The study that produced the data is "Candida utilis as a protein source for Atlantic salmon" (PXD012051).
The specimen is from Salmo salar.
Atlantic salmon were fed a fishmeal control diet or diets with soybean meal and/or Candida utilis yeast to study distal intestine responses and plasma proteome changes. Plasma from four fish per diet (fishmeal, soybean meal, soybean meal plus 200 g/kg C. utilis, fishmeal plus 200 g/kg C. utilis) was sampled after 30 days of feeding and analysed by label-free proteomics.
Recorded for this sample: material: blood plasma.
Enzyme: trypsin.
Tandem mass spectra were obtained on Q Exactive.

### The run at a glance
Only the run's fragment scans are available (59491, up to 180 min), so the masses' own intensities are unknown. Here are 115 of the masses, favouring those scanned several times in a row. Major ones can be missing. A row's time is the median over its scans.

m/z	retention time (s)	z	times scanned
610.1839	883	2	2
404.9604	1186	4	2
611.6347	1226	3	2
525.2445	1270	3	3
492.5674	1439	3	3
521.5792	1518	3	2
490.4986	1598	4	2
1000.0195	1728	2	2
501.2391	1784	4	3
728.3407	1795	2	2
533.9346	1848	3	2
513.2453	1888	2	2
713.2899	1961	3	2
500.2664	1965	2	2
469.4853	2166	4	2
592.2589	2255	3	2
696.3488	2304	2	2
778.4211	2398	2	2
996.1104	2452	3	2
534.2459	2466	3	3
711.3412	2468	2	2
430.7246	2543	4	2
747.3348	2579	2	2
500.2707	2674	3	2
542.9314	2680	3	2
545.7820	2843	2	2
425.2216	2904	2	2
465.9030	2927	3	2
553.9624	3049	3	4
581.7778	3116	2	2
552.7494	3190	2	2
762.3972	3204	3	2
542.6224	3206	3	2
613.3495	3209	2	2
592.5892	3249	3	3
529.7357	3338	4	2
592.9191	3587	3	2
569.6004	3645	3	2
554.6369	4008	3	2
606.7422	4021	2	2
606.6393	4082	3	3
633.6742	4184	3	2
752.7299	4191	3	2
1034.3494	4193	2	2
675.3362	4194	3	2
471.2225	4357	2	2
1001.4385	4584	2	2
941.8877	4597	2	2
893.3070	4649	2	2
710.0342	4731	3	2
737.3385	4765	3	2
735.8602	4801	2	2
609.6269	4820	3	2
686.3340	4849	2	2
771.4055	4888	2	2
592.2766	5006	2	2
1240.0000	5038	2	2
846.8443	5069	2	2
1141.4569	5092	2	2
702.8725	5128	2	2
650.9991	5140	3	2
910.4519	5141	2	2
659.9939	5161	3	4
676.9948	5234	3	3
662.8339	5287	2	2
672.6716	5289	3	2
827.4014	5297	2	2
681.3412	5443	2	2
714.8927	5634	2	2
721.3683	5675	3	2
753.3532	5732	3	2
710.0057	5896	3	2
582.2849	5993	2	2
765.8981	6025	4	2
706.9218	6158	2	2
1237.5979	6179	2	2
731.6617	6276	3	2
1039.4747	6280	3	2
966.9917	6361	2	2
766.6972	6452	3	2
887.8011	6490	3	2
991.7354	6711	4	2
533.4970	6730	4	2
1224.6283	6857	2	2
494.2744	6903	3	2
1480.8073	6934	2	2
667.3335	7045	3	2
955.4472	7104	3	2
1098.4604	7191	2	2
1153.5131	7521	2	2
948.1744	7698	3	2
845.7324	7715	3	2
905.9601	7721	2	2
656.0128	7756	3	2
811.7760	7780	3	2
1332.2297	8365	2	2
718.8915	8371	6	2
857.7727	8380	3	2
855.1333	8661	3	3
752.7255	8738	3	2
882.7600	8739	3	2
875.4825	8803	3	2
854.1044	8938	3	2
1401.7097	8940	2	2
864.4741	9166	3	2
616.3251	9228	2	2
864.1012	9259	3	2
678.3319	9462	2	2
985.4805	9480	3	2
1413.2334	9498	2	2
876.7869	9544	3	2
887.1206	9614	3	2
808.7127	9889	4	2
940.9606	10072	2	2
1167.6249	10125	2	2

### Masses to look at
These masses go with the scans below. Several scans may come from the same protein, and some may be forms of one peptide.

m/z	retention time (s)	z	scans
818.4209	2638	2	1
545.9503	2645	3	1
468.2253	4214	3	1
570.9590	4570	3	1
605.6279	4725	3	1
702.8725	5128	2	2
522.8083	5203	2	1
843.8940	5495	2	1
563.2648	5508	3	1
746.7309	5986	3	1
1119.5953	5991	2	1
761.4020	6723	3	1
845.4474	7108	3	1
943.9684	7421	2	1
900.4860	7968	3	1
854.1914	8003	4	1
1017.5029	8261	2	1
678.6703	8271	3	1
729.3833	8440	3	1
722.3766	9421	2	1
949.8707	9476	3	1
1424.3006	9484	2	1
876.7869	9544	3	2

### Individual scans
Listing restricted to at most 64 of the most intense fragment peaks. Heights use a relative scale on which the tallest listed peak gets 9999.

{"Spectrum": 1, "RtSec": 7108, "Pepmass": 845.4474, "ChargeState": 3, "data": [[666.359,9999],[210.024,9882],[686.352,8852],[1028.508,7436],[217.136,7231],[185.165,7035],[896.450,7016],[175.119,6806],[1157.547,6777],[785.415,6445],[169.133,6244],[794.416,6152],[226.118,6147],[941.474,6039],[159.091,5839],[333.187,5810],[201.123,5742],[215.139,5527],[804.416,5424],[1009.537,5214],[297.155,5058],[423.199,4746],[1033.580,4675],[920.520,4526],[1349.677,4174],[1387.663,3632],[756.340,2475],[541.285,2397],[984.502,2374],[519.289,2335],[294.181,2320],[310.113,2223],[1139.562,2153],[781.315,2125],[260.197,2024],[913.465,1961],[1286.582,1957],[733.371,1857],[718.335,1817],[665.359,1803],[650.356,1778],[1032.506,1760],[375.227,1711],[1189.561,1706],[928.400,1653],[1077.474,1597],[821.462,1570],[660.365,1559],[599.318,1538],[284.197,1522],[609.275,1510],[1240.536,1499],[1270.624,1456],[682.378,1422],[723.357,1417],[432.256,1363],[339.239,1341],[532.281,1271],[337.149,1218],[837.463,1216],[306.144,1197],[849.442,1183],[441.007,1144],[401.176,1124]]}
Fragment annotation: y1+ +R at 175.119, y3+ +SA at 333.187, y4+ +V at 432.256, y5+ +S at 519.289, y6+ +F at 666.359, y7+ +Q at 794.416, y8+ +F at 941.474, y9+ +S at 1028.508, y10+ +E at 1157.547, y11+ +E at 1286.582, y12+ +T at 1387.663, b8+ at 920.520, y10-H2O+ at 1139.562, int. LKP at 339.239, int. FQF at 423.199, int. PYYLL at 650.356
Proposed peptide: IAALKPYYLLTEESFQFSVSAR as its M+1 isotope (confidence 0.99)
Source protein: Complement C4-B (LOC106581002, A0A1S3NRS7)

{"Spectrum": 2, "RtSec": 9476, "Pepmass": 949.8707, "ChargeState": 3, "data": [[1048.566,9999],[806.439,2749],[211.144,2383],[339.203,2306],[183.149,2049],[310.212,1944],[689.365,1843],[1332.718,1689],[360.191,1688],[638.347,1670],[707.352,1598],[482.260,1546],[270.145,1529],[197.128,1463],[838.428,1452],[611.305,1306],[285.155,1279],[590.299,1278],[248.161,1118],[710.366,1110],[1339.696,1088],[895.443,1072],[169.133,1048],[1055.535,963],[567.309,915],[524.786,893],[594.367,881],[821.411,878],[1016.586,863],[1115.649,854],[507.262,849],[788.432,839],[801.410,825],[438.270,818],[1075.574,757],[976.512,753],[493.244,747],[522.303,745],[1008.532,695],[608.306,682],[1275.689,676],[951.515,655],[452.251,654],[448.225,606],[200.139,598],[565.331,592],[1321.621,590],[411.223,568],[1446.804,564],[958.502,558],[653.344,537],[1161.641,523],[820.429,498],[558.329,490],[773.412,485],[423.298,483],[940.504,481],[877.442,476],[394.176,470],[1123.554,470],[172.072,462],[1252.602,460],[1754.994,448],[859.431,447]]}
Fragment annotation: y2+ +TK at 248.161, y3+ +Y at 411.223, y4+ +A at 482.260, y5+ +E at 611.305, y6+ +V at 710.366, y7+ +Q at 838.428, y8+ +I at 951.515, y9+ +P at 1048.566, y9++ at 524.786, y10+ +I at 1161.641, y11+ +N at 1275.689, y11++ at 638.347, y12+ +G at 1332.718, y16+ at 1754.994, b8+ at 895.443, y7-H2O+ at 820.429, y7-NH3+ at 821.411, b3-H2O+ at 270.145, b8-H2O+ at 877.442, b9-H2O+ at 976.512, b10-H2O+ at 1075.574, int. VP-CO at 169.133, int. GN at 172.072, int. PL-CO at 183.149, int. VP at 197.128, int. PL at 211.144, int. IGN at 285.155, int. VPL at 310.212, int. PIQ at 339.203, int. PVY at 360.191, int. PLVI at 423.298, int. NIPI at 438.270, int. PVYF at 507.262, int. PIQVE at 567.309, int. PVYFT at 608.306
Proposed peptide: STVPVYFTVVPLVIGNIPIQVEAYTK (confidence 0.99)
Source protein: Complement C4-B (LOC106581002, A0A1S3NRS7)
Looks chimeric with: HGITIMNQIDEC(cam)VGNLDDLFGFLTK (3+, m/z 950.80): b5+ at 522.303, y5+ at 565.331, b6+ at 653.344, b9+ at 1008.532, y9+ at 1055.535, b10+ at 1123.554, b11+ at 1252.602

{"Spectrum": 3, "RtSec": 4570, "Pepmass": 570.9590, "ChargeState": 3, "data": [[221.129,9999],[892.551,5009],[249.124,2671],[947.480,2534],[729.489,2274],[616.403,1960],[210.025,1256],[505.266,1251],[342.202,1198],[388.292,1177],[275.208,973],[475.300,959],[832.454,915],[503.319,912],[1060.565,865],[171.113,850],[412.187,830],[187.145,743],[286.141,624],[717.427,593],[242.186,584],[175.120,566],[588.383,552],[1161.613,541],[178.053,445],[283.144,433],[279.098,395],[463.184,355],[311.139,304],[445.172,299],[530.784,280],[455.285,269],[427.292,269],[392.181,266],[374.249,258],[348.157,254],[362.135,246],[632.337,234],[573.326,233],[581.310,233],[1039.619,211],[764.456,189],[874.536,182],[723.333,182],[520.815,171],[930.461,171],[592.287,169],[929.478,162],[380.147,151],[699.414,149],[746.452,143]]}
Fragment annotation: y1+ +R at 175.120, y3+ +AK at 374.249, y4+ +T at 475.300, y5+ +I at 588.383, y6+ +E at 717.427, y7+ +D at 832.454, y8+ +D at 947.480, y9+ +I at 1060.565, y9++ at 530.784, y10+ +T at 1161.613, y10++ at 581.310, b2+ +GL at 171.113, b3+ +D at 286.141, y6-H2O+ at 699.414, y8-H2O+ at 929.478, y8-NH3+ at 930.461, int. DYT-H2O at 362.135, int. DYT at 380.147, int. LDY at 392.181
Proposed peptide: GLDYTTIDDEITAKR (confidence 0.99)
Source protein: Protein Z-dependent protease inhibitor (serpina10b, A0A1S3SPJ9)
Looks chimeric with: TFYLLDLKK (2+, m/z 570.84): b2+ at 249.124, y2+ at 275.208, y3+ at 388.292, b3+ at 412.187, y4+ at 503.319, y5+ at 616.403, y6+ at 729.489, y7+ at 892.551, y8+ at 1039.619

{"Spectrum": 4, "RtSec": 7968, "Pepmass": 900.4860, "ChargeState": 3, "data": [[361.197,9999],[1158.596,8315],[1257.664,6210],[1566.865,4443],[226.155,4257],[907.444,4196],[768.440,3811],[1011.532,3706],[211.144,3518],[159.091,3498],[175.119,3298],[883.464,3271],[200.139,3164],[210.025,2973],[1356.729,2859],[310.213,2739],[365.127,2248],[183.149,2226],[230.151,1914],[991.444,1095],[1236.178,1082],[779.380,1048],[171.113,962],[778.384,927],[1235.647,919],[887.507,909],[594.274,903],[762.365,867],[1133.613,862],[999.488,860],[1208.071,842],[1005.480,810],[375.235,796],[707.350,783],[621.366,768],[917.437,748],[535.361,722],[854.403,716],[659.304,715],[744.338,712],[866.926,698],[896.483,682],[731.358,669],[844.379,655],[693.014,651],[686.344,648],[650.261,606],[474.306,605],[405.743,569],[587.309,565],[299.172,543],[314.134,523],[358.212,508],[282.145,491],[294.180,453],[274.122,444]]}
Fragment annotation: y1+ +R at 175.119, y3+ +SL at 375.235, y4+ +V at 474.306, y5+ +F at 621.366, y6+ +F at 768.440, y7+ +D at 883.464, y8+ +Q at 1011.532, y9+ +F at 1158.596, y10+ +V at 1257.664, y11+ +V at 1356.729, y13+ +PL at 1566.865, b2+ +TK at 230.151, b5+ +GFC(cam) at 594.274, b6+ +I at 707.350, b7+ +A at 778.384, b8+ +E at 907.444, y3-NH3+ at 358.212, y15-H2O++ at 887.507, int. PL-CO at 183.149, int. PL at 211.144, int. PK at 226.155, int. C(cam)I at 274.122, int. PLV at 310.213, int. GFC(cam) at 365.127, int. PKPLV at 535.361
Proposed peptide: TKGFC(cam)IAEPKPLVVFQDFFVSLR as its M+1 isotope (confidence 0.99)
Source protein: Complement C4-B (LOC106581002, A0A1S3NRS7)

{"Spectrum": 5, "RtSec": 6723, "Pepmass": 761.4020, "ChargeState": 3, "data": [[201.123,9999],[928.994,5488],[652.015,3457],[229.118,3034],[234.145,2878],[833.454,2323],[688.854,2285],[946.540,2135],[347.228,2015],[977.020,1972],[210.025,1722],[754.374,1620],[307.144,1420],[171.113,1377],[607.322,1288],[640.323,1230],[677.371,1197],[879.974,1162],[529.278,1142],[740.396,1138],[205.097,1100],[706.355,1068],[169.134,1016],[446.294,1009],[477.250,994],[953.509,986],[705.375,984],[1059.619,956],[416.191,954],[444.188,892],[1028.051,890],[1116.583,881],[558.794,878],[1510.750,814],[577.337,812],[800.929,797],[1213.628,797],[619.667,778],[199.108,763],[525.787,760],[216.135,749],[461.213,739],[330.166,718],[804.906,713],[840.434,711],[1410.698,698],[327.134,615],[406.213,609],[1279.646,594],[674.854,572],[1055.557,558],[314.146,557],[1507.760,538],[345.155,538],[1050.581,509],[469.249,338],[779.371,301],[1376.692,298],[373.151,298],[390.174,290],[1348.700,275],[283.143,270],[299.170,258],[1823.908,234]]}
Fragment annotation: y2+ +SK at 234.145, y3+ +L at 347.228, y4+ +V at 446.294, y5+ +M at 577.337, y6+ +Y at 740.396, y13++ at 800.929, y15++ +GT at 879.974, y17++ +PP at 977.020, b2+ +DI at 229.118, b3+ +T at 330.166, y2-H2O+ at 216.135, a2+ at 201.123
Proposed peptide: DITPPGTPRPAYIYYMVLSK (confidence 0.90)
Source protein: Complement C4-B (LOC106581002, A0A1S3NRS7)
Looks chimeric with: FGANAILGVSLAVC(cam)K (2+, m/z 760.42): b2+ at 205.097, y2+ at 307.144, b4+ at 390.174, y3+ at 406.213, b5+ at 461.213, y4+ at 477.250, y8+ at 833.454, y9+ at 946.540, y10+ at 1059.619

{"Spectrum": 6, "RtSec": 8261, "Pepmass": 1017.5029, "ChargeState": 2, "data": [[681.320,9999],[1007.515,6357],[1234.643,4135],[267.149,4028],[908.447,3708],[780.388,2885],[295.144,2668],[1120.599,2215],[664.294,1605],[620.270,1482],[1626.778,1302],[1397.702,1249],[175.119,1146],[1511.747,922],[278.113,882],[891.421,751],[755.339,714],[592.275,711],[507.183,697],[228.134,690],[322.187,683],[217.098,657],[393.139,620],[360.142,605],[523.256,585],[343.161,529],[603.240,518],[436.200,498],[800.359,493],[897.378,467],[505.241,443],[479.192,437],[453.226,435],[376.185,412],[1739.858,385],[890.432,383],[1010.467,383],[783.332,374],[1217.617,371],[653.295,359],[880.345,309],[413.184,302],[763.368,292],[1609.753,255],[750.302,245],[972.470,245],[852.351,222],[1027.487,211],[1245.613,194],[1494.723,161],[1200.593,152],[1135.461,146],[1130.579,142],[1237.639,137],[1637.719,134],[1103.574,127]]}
Fragment annotation: y1+ +R at 175.119, y2+ +F at 322.187, y3+ +M at 453.226, y5+ +PM at 681.320, y6+ +V at 780.388, y7+ +Q at 908.447, y8+ +V at 1007.515, y9+ +I at 1120.599, y10+ +N at 1234.643, y11+ +Y at 1397.702, y12+ +N at 1511.747, y13+ +D at 1626.778, y14+ +I at 1739.858, b2+ +FF at 295.144, b4+ +ID at 523.256, b6+ +NY at 800.359, b8+ +NI at 1027.487, y3-NH3+ at 436.200, y5-NH3+ at 664.294, y6-NH3+ at 763.368, y7-NH3+ at 891.421, y9-NH3+ at 1103.574, y10-NH3+ at 1217.617, y12-NH3+ at 1494.723, y13-NH3+ at 1609.753, b4-H2O+ at 505.241, b5-NH3+ at 620.270, b6-NH3+ at 783.332, b7-NH3+ at 897.378, b8-NH3+ at 1010.467, a2+ at 267.149, int. NI at 228.134, int. NY at 278.113, int. IDN at 343.161, int. PMM at 360.142, int. FID at 376.185, int. DNY at 393.139, int. DNYN at 507.183
Proposed peptide: FFIDNYNIVQVPMMFR (confidence 0.99)
Source protein: Protein Z-dependent protease inhibitor (serpina10b, A0A1S3SPJ9)

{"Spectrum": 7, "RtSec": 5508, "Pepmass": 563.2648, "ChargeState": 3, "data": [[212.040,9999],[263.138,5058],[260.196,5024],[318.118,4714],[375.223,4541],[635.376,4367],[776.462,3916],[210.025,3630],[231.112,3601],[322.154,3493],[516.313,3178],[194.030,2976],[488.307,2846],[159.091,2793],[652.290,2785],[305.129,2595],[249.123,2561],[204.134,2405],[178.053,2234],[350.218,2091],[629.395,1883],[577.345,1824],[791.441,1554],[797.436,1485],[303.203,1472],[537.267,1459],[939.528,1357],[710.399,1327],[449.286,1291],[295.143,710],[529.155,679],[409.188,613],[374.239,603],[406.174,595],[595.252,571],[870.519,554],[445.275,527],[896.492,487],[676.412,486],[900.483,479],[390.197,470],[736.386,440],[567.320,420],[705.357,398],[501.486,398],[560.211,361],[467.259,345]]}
Fragment annotation: y2+ +GK at 204.134, y4+ +AD at 390.197, y5+ +F at 537.267, y6+ +D at 652.290, b2+ +FF at 295.143, b3+ +N at 409.188, b5+ +AD at 595.252
Proposed peptide: FFNADINNVDFADGK as its M+1 isotope (confidence 0.90)
Source protein: Protein Z-dependent protease inhibitor (serpina10b, A0A1S3SPJ9)

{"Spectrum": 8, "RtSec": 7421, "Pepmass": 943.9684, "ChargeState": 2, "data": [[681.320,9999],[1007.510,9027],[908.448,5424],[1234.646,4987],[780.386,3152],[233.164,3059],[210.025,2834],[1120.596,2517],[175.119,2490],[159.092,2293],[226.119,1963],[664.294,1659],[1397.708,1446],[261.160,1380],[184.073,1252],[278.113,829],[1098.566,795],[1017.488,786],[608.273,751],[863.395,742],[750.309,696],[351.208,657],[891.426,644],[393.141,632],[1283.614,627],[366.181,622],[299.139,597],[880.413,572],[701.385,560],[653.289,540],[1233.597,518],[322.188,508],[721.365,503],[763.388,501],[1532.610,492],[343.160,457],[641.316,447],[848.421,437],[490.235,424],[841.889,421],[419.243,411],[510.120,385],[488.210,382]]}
Compared with scan 6, the neutral mass is about 147.07 Da lighter. Recurring here: scan 6's y2+, y5+, y6+, y7+, y8+, y9+, y10+ and y11+. Moved by the same mass: scan 6's b6+ to 653.289 (b5+ here), b8+ to 880.413 (b7+ here).
Fragment annotation: y1+ +R at 175.119, y2+ +F at 322.188, y5+ +PMM at 681.320, y6+ +V at 780.386, y7+ +Q at 908.448, y8+ +V at 1007.510, y9+ +I at 1120.596, y10+ +N at 1234.646, y11+ +Y at 1397.708, b2+ +FI at 261.160, b4+ +DN at 490.235, b5+ +Y at 653.289, b7+ +NI at 880.413, y5-NH3+ at 664.294, y7-NH3+ at 891.426, b6-NH3+ at 750.309, b7-NH3+ at 863.395, a2+ at 233.164, int. NY at 278.113, int. IDN at 343.160, int. DNY at 393.141
Proposed peptide: FIDNYNIVQVPMMFR (confidence 0.99)
Source protein: Protein Z-dependent protease inhibitor (serpina10b, A0A1S3SPJ9)

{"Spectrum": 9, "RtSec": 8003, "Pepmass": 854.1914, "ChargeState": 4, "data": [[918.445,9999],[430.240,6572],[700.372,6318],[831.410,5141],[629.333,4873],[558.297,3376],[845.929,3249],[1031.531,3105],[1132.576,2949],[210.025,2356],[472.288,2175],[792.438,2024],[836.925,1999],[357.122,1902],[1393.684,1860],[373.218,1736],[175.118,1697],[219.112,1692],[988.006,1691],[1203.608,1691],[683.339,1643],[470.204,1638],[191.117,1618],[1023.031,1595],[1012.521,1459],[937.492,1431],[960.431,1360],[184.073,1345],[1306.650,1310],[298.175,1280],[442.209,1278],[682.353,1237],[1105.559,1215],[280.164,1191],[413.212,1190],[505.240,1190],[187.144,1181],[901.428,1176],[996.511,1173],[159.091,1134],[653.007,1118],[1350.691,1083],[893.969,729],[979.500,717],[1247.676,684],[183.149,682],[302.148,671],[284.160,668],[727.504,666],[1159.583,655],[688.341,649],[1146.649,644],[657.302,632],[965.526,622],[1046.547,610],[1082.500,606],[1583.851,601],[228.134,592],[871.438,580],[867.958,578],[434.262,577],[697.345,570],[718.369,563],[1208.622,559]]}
Fragment annotation: y1+ +R at 175.118, y3+ +PT at 373.218, y4+ +G at 430.240, y5+ +Q at 558.297, y6+ +A at 629.333, y7+ +A at 700.372, y8+ +M at 831.410, y9+ +S at 918.445, y10+ +L at 1031.531, y11+ +T at 1132.576, y12+ +A at 1203.608, y13+ +F at 1350.691, b6+ at 657.302, b9+ +KNI at 1012.521, b10+ +F at 1159.583, b11+ +F at 1306.650, b12+ +S at 1393.684, b12++ at 697.345, b15++ +PLS at 845.929, b18++ +IST at 996.511, b20++ +AF at 1105.559, y4-NH3+ at 413.212, y7-H2O+ at 682.353, y7-NH3+ at 683.339, b12-H2O++ at 688.341, b15-H2O++ at 836.925, b16-NH3++ at 893.969, b18-NH3++ at 988.006, b19-H2O++ at 1023.031, int. AF-CO at 191.117, int. AF at 219.112, int. NI at 228.134, int. SPL-H2O at 280.164, int. SPL at 298.175
Proposed peptide: IAGYHDKNIFFSPLSISTAFATLSMAAQGPTR as its M+1 isotope (confidence 0.99)
Source protein: Protein Z-dependent protease inhibitor (serpina10b, A0A1S3SPJ9)

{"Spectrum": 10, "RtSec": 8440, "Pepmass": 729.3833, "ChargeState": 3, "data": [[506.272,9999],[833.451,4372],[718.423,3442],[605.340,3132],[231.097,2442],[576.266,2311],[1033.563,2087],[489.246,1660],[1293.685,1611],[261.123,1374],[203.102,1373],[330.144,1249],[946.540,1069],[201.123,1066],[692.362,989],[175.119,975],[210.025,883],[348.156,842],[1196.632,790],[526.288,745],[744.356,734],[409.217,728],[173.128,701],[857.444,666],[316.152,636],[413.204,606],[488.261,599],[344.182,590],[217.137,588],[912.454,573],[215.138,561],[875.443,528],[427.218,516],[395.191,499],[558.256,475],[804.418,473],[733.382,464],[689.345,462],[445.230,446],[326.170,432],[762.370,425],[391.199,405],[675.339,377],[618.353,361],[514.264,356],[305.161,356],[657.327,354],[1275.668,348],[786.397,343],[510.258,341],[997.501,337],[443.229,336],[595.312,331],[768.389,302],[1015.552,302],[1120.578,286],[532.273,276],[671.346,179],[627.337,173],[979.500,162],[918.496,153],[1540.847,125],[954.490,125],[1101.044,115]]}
Fragment annotation: y1+ +R at 175.119, y3+ +SF at 409.217, y4+ +P at 506.272, y5+ +V at 605.340, y6+ +L at 718.423, y7+ +D at 833.451, y8+ +L at 946.540, y9+ +S at 1033.563, y10+ +Y at 1196.632, y11+ +P at 1293.685, b2+ +TE at 231.097, b3+ +L at 344.182, b4+ +T at 445.230, y2-NH3+ at 305.161, y4-H2O+ at 488.261, y4-NH3+ at 489.246, y9-H2O+ at 1015.552, y11-H2O+ at 1275.668, b3-H2O+ at 326.170, b4-H2O+ at 427.218, b6-H2O+ at 675.339, b7-H2O+ at 762.370, b8-H2O+ at 875.443, a2+ at 203.102, int. SL-CO at 173.128, int. SL at 201.123, int. LT at 215.138, int. PY at 261.123, int. SLD at 316.152, int. PYS-H2O at 330.144, int. PYS at 348.156, int. PYSLD at 576.266, int. PYSLDL at 689.345
Proposed peptide: TELTTFSLPYSLDLVPSFR (confidence 0.99)
Source protein: Complement C4-B (LOC106581002, A0A1S3NRS7)

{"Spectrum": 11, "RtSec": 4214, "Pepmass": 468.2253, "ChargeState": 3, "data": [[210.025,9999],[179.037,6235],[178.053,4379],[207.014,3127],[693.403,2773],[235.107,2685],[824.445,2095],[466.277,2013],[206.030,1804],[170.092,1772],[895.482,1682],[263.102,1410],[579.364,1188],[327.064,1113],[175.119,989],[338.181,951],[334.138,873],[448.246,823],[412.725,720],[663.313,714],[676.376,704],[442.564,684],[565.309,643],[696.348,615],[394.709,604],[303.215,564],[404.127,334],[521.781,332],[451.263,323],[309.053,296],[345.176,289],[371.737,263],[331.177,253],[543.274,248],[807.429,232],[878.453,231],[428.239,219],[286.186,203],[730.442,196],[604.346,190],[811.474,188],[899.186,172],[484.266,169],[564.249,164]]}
Fragment annotation: y2+ +RK at 303.215, y3+ +Y at 466.277, y4+ +L at 579.364, y5+ +N at 693.403, y6+ +M at 824.445, y6++ at 412.725, y7+ +A at 895.482, y7++ at 448.246, y8++ +F at 521.781, y2-NH3+ at 286.186, y5-NH3+ at 676.376, y6-NH3+ at 807.429, y7-NH3+ at 878.453, int. DFA at 334.138
Proposed peptide: NMDFAMNLYRK (confidence 0.99)
Source protein: Protein Z-dependent protease inhibitor (serpina10b, A0A1S3SPJ9)

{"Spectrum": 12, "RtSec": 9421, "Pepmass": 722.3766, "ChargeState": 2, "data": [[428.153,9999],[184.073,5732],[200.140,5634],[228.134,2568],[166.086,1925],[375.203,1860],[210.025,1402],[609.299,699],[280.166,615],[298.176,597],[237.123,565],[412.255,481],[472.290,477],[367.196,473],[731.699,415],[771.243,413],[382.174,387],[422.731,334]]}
Fragment annotation: y1+ +F at 166.086, y2+ +A at 237.123, b2+ +NI at 228.134, b3+ +F at 375.203, b5+ +FS at 609.299, a2+ at 200.140, int. SPL-H2O at 280.166, int. SPL at 298.176, int. FFS at 382.174
Proposed peptide: NIFFSPLSISTAF (confidence 0.90)
Source protein: Protein Z-dependent protease inhibitor (serpina10b, A0A1S3SPJ9)

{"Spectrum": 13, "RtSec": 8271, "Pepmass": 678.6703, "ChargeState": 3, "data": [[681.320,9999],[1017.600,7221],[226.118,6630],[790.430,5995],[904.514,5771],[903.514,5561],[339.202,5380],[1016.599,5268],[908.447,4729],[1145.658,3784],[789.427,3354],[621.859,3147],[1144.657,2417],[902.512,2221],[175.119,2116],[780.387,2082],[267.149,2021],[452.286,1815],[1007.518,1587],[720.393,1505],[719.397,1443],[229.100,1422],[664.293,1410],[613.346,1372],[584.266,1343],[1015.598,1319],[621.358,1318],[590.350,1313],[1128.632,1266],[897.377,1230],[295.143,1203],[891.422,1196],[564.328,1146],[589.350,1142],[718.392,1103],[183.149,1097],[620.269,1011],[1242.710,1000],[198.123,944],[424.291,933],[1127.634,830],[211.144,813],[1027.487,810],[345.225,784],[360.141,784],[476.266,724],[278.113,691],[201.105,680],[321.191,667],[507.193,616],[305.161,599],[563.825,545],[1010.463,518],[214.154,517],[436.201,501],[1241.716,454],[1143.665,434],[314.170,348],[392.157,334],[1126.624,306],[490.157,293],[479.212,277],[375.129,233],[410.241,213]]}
Same neutral mass as scan 6, at another charge and at about the same time. Recurring here: scan 6's b2+, b8+, y1+, y5+, y6+, y7+ and y8+.
Fragment annotation: y1+ +R at 175.119, y4+ +MMF at 584.266, y5+ +P at 681.320, y6+ +V at 780.387, y7+ +Q at 908.447, y8+ +V at 1007.518, b2+ +FF at 295.143, b8+ at 1027.487, y2-NH3+ at 305.161, y3-NH3+ at 436.201, y5-NH3+ at 664.293, y7-NH3+ at 891.422, b5-NH3+ at 620.269, b7-NH3+ at 897.377, b8-NH3+ at 1010.463, a2+ at 267.149, int. PMM at 360.141, int. NYN at 392.157
Proposed peptide: FFIDNYNIVQVPMMFR (confidence 0.90)
Source protein: Protein Z-dependent protease inhibitor (serpina10b, A0A1S3SPJ9)
Looks chimeric with: IPQLIAEIMGLR (2+, m/z 677.40): b2+ at 211.144, b3+ at 339.202, y3+ at 345.225, b4+ at 452.286, y4+ at 476.266, y5+ at 589.350, y6+ at 718.392, y7+ at 789.427, y8+ at 902.512, y9+ at 1015.598

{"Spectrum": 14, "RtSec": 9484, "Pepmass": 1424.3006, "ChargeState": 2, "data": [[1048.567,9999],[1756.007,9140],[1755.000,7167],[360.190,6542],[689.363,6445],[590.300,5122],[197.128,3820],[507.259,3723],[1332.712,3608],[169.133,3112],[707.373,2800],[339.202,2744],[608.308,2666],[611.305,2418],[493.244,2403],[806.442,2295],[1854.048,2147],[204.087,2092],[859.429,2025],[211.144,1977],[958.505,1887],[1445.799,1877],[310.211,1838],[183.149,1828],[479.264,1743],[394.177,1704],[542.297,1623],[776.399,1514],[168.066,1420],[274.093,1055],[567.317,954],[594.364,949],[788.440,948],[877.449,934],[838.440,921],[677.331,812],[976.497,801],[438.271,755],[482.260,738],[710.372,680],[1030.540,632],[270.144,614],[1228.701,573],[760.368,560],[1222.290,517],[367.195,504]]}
The same neutral mass as scan 2, at another charge and at about the same time. Shared peaks include scan 2's y4+, y5+, y6+, y7+, y9+, y12+ and y16+.
Fragment annotation: y4+ at 482.260, y5+ +E at 611.305, y6+ +V at 710.372, y7+ +Q at 838.440, y9+ +PI at 1048.567, y12+ +GNI at 1332.712, y13+ +I at 1445.799, y16+ +PLV at 1755.000, b3-H2O+ at 270.144, b4-H2O+ at 367.195, b7-H2O+ at 776.399, b8-H2O+ at 877.449, int. VPL at 310.211, int. PIQ at 339.202, int. PVY at 360.190, int. NIPI at 438.271, int. PVYF at 507.259, int. PIQVE at 567.317, int. PLVIGN at 594.364, int. PVYFT at 608.308, int. PVYFTV at 707.373, y16+ M+1 at 1756.007
Proposed peptide: STVPVYFTVVPLVIGNIPIQVEAYTK (confidence 0.90)
Source protein: Complement C4-B (LOC106581002, A0A1S3NRS7)

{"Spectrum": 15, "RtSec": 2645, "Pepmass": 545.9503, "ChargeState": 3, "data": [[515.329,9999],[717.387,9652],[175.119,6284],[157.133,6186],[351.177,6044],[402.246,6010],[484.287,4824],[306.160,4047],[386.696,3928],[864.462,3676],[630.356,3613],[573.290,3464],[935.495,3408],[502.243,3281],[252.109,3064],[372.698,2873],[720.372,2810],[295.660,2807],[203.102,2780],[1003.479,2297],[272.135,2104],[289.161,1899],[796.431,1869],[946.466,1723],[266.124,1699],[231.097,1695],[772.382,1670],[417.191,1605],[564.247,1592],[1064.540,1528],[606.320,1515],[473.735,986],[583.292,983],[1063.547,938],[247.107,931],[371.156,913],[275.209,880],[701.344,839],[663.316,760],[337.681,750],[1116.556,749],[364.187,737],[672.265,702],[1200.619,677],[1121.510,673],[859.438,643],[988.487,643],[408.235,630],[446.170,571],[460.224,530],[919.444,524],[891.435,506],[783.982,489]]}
Fragment annotation: y1+ +R at 175.119, y2+ +N at 289.161, y3+ +I at 402.246, y4+ +I at 515.329, y5+ +D at 630.356, y6+ +S at 717.387, y7+ +F at 864.462, y8+ +A at 935.495, y9+ +Q at 1063.547, y10+ +H at 1200.619, b5+ at 573.290, b6+ +Q at 701.344, b6++ at 351.177, b7+ +A at 772.382, b7++ at 386.696, b8+ +F at 919.444, b8++ at 460.224, b10+ +SD at 1121.510, y2-NH3+ at 272.135, a2+ at 157.133, int. NH at 252.109, int. HQ at 266.124
Proposed peptide: ALNHHQAFSDIINR (confidence 0.99)
Source protein: Complement C4-B (LOC106581002, A0A1S3NRS7)

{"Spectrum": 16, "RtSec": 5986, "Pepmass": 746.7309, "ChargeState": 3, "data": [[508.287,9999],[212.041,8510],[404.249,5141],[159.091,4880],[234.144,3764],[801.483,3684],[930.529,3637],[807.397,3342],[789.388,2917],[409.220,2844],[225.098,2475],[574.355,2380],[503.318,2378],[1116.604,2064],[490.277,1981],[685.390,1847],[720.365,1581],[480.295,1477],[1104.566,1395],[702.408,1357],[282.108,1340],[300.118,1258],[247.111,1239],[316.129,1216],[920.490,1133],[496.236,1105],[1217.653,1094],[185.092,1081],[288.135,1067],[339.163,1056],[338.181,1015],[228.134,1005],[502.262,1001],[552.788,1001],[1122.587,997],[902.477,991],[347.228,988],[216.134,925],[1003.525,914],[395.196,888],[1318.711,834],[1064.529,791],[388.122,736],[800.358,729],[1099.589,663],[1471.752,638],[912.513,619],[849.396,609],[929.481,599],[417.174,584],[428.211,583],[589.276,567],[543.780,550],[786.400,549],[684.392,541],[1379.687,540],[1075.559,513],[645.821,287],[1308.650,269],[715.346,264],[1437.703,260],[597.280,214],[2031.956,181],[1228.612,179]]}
Fragment annotation: y2+ +SK at 234.144, y3+ +I at 347.228, y4+ +G at 404.249, y5+ +V at 503.318, y6+ +A at 574.355, y7+ +Q at 702.408, y8+ +V at 801.483, y9+ +E at 930.529, y10+ +W at 1116.604, y11+ +T at 1217.653, y12+ +T at 1318.711, b2+ +HS at 225.098, b3+ +I at 338.181, b4+ +A at 409.220, b5+ +V at 508.287, b7+ +PD at 720.365, b8+ +S at 807.397, b9+ +I at 920.490, b11+ +TT at 1122.587, b12+ +W at 1308.650, b13+ +E at 1437.703, y2-H2O+ at 216.134, y7-NH3+ at 685.390, y9-H2O+ at 912.513, y10-NH3+ at 1099.589, b5-H2O+ at 490.277, b8-H2O+ at 789.388, b8-H2O++ at 395.196, b9-H2O+ at 902.477, b10-H2O+ at 1003.525, b10-H2O++ at 502.262, b11-H2O+ at 1104.566, b11-H2O++ at 552.788, b12-H2O++ at 645.821, a5+ at 480.295, int. VQ at 228.134, int. PDS-H2O at 282.108, int. TW at 288.135, int. PDS at 300.118, int. WE at 316.129, int. TWE at 417.174, int. EVQA at 428.211, imm. W at 159.091
Proposed peptide: HSIAVPDSITTWEVQAVGISK (confidence 0.99)
Source protein: Complement C4-B (LOC106581002, A0A1S3NRS7)

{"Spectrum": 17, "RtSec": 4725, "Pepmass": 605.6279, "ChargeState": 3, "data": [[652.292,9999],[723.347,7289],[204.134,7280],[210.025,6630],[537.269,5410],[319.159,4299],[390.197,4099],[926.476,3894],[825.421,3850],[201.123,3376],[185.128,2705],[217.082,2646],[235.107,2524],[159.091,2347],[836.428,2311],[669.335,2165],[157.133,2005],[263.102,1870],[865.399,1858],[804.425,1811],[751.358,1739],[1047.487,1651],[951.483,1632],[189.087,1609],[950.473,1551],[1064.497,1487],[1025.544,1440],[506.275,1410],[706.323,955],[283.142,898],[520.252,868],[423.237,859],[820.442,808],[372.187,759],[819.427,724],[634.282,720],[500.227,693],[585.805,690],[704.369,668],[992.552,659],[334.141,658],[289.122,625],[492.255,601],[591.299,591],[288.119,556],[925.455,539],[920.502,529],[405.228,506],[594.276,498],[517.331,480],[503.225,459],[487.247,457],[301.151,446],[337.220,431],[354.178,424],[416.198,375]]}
Fragment annotation: y2+ +GK at 204.134, y3+ +D at 319.159, y4+ +A at 390.197, y5+ +F at 537.269, y6+ +D at 652.292, y7+ +V at 751.358, y8+ +N at 865.399, b3+ +KFF at 423.237, b6+ +NAD at 723.347, b7+ +I at 836.428, b8+ +N at 950.473, b9+ +N at 1064.497, y3-H2O+ at 301.151, y4-H2O+ at 372.187, y6-H2O+ at 634.282, b3-H2O+ at 405.228, b4-NH3+ at 520.252, b5-NH3+ at 591.299, b6-NH3+ at 706.323, b9-NH3+ at 1047.487, int. DF-CO at 235.107, int. DF at 263.102, int. DFA at 334.141, b8+ M+1 at 951.483
Proposed peptide: KFFNADINNVDFADGK (confidence 0.99)
Source protein: Protein Z-dependent protease inhibitor (serpina10b, A0A1S3SPJ9)

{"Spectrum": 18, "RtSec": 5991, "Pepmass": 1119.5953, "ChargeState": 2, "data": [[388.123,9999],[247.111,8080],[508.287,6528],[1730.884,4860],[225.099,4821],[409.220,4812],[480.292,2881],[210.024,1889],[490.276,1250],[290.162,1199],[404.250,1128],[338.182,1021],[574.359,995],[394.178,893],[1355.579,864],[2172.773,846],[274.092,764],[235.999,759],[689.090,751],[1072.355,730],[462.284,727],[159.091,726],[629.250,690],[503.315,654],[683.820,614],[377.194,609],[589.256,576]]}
Same neutral mass as scan 16, in a different charge state and at about the same time. The peaks in common include that scan's b2+, b3+, b4+, b5+, y4+, y5+ and y6+.
Fragment annotation: y4+ at 404.250, y5+ +V at 503.315, y6+ +A at 574.359, y16+ at 1730.884, b2+ +HS at 225.099, b3+ +I at 338.182, b4+ +A at 409.220, b5+ +V at 508.287, b5-H2O+ at 490.276, a5+ at 480.292, imm. W at 159.091
Proposed peptide: HSIAVPDSITTWEVQAVGISK (confidence 0.90)
Source protein: Complement C4-B (LOC106581002, A0A1S3NRS7)

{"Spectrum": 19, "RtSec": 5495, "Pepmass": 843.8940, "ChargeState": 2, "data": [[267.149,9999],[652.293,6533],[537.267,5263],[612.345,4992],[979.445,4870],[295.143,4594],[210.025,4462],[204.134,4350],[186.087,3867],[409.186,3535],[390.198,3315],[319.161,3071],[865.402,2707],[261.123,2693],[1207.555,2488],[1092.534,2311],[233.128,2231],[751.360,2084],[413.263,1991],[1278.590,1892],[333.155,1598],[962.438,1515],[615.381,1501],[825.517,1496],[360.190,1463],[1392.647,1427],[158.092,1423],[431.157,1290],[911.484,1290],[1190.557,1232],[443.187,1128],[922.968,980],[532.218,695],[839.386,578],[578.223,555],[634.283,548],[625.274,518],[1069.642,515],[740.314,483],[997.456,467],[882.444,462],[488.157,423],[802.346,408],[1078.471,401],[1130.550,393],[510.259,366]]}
Against scan 17, the neutral mass is about 128.09 Da lighter. The peaks in common include scan 17's y2+, y3+, y4+, y5+, y6+, y7+ and y8+. Shifted by that mass: that scan's b3+ to 295.143 (b2+ here).
Fragment annotation: y2+ +GK at 204.134, y3+ +D at 319.161, y4+ +A at 390.198, y5+ +F at 537.267, y6+ +D at 652.293, y7+ +V at 751.360, y8+ +N at 865.402, y9+ +N at 979.445, y10+ +I at 1092.534, y11+ +D at 1207.555, y12+ +A at 1278.590, y13+ +N at 1392.647, b2+ +FF at 295.143, b3+ +N at 409.186, y6-H2O+ at 634.283, b5-NH3+ at 578.223, a2+ at 267.149, int. NA-CO at 158.092, int. NA at 186.087, int. FNA at 333.155, int. NNVD at 443.187
Proposed peptide: FFNADINNVDFADGK (confidence 0.99)
Source protein: Protein Z-dependent protease inhibitor (serpina10b, A0A1S3SPJ9)

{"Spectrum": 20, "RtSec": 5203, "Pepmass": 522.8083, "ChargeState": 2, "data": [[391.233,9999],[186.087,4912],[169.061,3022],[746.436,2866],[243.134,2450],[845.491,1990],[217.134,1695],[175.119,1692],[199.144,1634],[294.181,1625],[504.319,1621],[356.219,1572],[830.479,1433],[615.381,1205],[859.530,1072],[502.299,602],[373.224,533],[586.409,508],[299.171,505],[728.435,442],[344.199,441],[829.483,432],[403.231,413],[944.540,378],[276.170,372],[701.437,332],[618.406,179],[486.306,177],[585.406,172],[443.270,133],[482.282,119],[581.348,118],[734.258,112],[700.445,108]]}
Fragment annotation: y2+ +FK at 294.181, y3+ +P at 391.233, y4+ +I at 504.319, y7+ +IEI at 859.530, b2+ +GQ at 186.087, b3+ +I at 299.171, y2-H2O+ at 276.170, y3-H2O+ at 373.224, y4-H2O+ at 486.306, y6-H2O+ at 728.435, b2-NH3+ at 169.061, int. IE at 243.134, int. IEI at 356.219
Proposed peptide: GQIEIIPFK (confidence 0.50) or GQIEILPFK (confidence 0.50)
These differ only by I and L, which have the same mass.
Source protein: Complement C4-B (LOC106581002, A0A1S3NRS7)

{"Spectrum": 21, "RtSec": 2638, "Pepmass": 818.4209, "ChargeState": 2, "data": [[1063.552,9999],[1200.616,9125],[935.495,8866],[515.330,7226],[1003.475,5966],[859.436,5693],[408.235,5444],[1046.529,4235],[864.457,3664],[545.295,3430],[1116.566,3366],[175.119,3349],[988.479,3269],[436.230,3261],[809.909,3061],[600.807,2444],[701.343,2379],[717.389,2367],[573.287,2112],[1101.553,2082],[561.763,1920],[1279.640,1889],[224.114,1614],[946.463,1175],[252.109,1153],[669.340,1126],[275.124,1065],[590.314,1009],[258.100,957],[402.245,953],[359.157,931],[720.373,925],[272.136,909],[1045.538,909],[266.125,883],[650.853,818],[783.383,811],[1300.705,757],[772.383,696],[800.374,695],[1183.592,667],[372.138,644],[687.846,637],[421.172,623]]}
The same neutral mass as scan 15, in a different charge state and at about the same time. Recurring here: that scan's y1+, y3+, y4+, y6+, y7+, y8+, y9+ and y10+.
Fragment annotation: y1+ +R at 175.119, y3+ +IN at 402.245, y4+ +I at 515.330, y6+ +SD at 717.389, y7+ +F at 864.457, y8+ +A at 935.495, y9+ +Q at 1063.552, y10+ +H at 1200.616, y10++ at 600.807, y11++ +H at 669.340, b4+ at 436.230, b5+ +H at 573.287, b6+ +Q at 701.343, b7+ +A at 772.383, y2-NH3+ at 272.136, y9-H2O+ at 1045.538, y9-NH3+ at 1046.529, y10-NH3+ at 1183.592, b9-H2O+ at 988.479, a4+ at 408.235, a5+ at 545.295, p-NH3++ at 809.909, int. NH-CO at 224.114, int. NH at 252.109, int. HQ at 266.125, int. HH at 275.124, int. AFSD at 421.172
Proposed peptide: ALNHHQAFSDIINR (confidence 0.99)
Source protein: Complement C4-B (LOC106581002, A0A1S3NRS7)

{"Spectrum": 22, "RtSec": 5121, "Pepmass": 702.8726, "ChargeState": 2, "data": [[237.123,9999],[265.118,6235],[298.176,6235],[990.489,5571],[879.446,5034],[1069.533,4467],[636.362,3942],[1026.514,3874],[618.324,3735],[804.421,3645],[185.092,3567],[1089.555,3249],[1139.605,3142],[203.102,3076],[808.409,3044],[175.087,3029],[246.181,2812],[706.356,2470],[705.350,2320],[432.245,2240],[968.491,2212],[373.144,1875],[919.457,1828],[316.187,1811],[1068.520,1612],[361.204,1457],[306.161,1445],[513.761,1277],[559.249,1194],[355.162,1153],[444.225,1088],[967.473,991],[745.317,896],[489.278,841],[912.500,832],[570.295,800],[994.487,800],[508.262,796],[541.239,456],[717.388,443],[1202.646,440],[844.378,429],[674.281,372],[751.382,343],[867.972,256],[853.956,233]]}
Fragment annotation: y2+ +VK at 246.181, y3+ +D at 361.204, y4+ +A at 432.245, y5+ +W at 618.324, y6+ +V at 717.388, y7+ +S at 804.421, y8+ +D at 919.457, y9+ +A at 990.489, y10+ +V at 1089.555, y11+ +I at 1202.646, b2+ +TT at 203.102, b3+ +I at 316.187, b2-H2O+ at 185.092, b3-H2O+ at 298.176, b10-H2O+ at 1026.514, int. SVWA at 444.225
Proposed peptide: TTIVADSVWADVK (confidence 0.99)
Source protein: Complement C4-B (LOC106581002, A0A1S3NRS7)

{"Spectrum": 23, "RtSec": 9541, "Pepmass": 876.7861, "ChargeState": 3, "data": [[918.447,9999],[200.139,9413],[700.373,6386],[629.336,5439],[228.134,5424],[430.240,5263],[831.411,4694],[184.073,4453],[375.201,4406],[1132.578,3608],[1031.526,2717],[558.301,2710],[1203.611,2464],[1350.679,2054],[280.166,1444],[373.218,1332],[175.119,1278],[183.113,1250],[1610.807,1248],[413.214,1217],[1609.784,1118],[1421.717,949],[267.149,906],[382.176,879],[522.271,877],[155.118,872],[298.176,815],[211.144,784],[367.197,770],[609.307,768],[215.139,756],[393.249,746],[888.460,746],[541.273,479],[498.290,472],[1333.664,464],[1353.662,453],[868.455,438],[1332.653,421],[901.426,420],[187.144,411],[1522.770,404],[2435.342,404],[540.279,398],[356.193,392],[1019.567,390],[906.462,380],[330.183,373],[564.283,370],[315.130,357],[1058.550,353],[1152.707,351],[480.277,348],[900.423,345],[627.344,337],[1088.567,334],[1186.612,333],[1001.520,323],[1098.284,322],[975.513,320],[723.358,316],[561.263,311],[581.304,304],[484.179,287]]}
Relative to scan 12, this peptide measures about 1184.60 Da heavier. Shared peaks include scan 12's b2+, b3+ and b5+. Shifted by that mass: that scan's y1+ to 1350.679 (y13+ here), y2+ to 1421.717 (y14+ here).
Fragment annotation: y1+ +R at 175.119, y3+ +PT at 373.218, y4+ +G at 430.240, y5+ +Q at 558.301, y6+ +A at 629.336, y7+ +A at 700.373, y8+ +M at 831.411, y9+ +S at 918.447, y10+ +L at 1031.526, y11+ +T at 1132.578, y12+ +A at 1203.611, y13+ +F at 1350.679, y14+ +A at 1421.717, y15+ +T at 1522.770, y16+ +S at 1609.784, b2+ +NI at 228.134, b3+ +F at 375.201, b4+ +F at 522.271, b5+ +S at 609.307, b8+ +PLS at 906.462, b9+ +I at 1019.567, y3-NH3+ at 356.193, y4-NH3+ at 413.214, y5-NH3+ at 541.273, y9-H2O+ at 900.423, y9-NH3+ at 901.426, y13-NH3+ at 1333.664, y20-H2O++ at 1001.520, b8-H2O+ at 888.460, b10-H2O+ at 1088.567, a2+ at 200.139, a5+ at 581.304, int. TL-CO at 187.144, int. PL at 211.144, int. TL at 215.139, int. SPL-H2O at 280.166, int. SPL at 298.176, int. FFS at 382.176, int. PLSIS at 498.290
Proposed peptide: NIFFSPLSISTAFATLSMAAQGPTR (confidence 0.99)
Source protein: Protein Z-dependent protease inhibitor (serpina10b, A0A1S3SPJ9)

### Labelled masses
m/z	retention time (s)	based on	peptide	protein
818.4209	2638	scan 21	ALNHHQAFSDIINR	Complement C4-B (A0A1S3NRS7)
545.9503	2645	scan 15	ALNHHQAFSDIINR	Complement C4-B (A0A1S3NRS7)
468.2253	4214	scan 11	NMDFAMNLYRK	serpina10b
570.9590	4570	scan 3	GLDYTTIDDEITAKR	serpina10b
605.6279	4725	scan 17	KFFNADINNVDFADGK	serpina10b
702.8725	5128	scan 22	TTIVADSVWADVK	Complement C4-B (A0A1S3NRS7)
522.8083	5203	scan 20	GQIEIIPFK (I or L uncertain)	Complement C4-B (A0A1S3NRS7)
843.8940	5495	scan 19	FFNADINNVDFADGK	serpina10b
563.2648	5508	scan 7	FFNADINNVDFADGK as its M+1 isotope	serpina10b
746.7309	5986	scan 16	HSIAVPDSITTWEVQAVGISK	Complement C4-B (A0A1S3NRS7)
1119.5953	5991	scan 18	HSIAVPDSITTWEVQAVGISK	Complement C4-B (A0A1S3NRS7)
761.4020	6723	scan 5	DITPPGTPRPAYIYYMVLSK	Complement C4-B (A0A1S3NRS7)
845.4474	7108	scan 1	IAALKPYYLLTEESFQFSVSAR as its M+1 isotope	Complement C4-B (A0A1S3NRS7)
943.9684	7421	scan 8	FIDNYNIVQVPMMFR	serpina10b
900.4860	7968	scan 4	TKGFC(cam)IAEPKPLVVFQDFFVSLR as its M+1 isotope	Complement C4-B (A0A1S3NRS7)
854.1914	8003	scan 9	IAGYHDKNIFFSPLSISTAFATLSMAAQGPTR as its M+1 isotope	serpina10b
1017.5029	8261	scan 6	FFIDNYNIVQVPMMFR	serpina10b
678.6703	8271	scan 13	FFIDNYNIVQVPMMFR	serpina10b
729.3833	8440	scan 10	TELTTFSLPYSLDLVPSFR	Complement C4-B (A0A1S3NRS7)
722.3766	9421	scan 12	NIFFSPLSISTAF	serpina10b
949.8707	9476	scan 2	STVPVYFTVVPLVIGNIPIQVEAYTK	Complement C4-B (A0A1S3NRS7)
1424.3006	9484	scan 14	STVPVYFTVVPLVIGNIPIQVEAYTK	Complement C4-B (A0A1S3NRS7)
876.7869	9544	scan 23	NIFFSPLSISTAFATLSMAAQGPTR	serpina10b

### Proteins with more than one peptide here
- Scans 1, 2, 4, 5, 10, 14, 15, 16, 18, 20, 21 and 22: 9 peptides of Complement C4-B (LOC106581002, A0A1S3NRS7). These scans cover residues 237-258, 484-503, 515-533, 546-558, 563-571, 670-683, 790-833 and 889-914 of its 1716 residues.
- Scans 3, 6, 7, 8, 9, 11, 12, 13, 17, 19 and 23: 9 peptides of Protein Z-dependent protease inhibitor (serpina10b, A0A1S3SPJ9). These scans cover residues 36-78, 142-157, 214-229 and 265-279 of its 402 residues.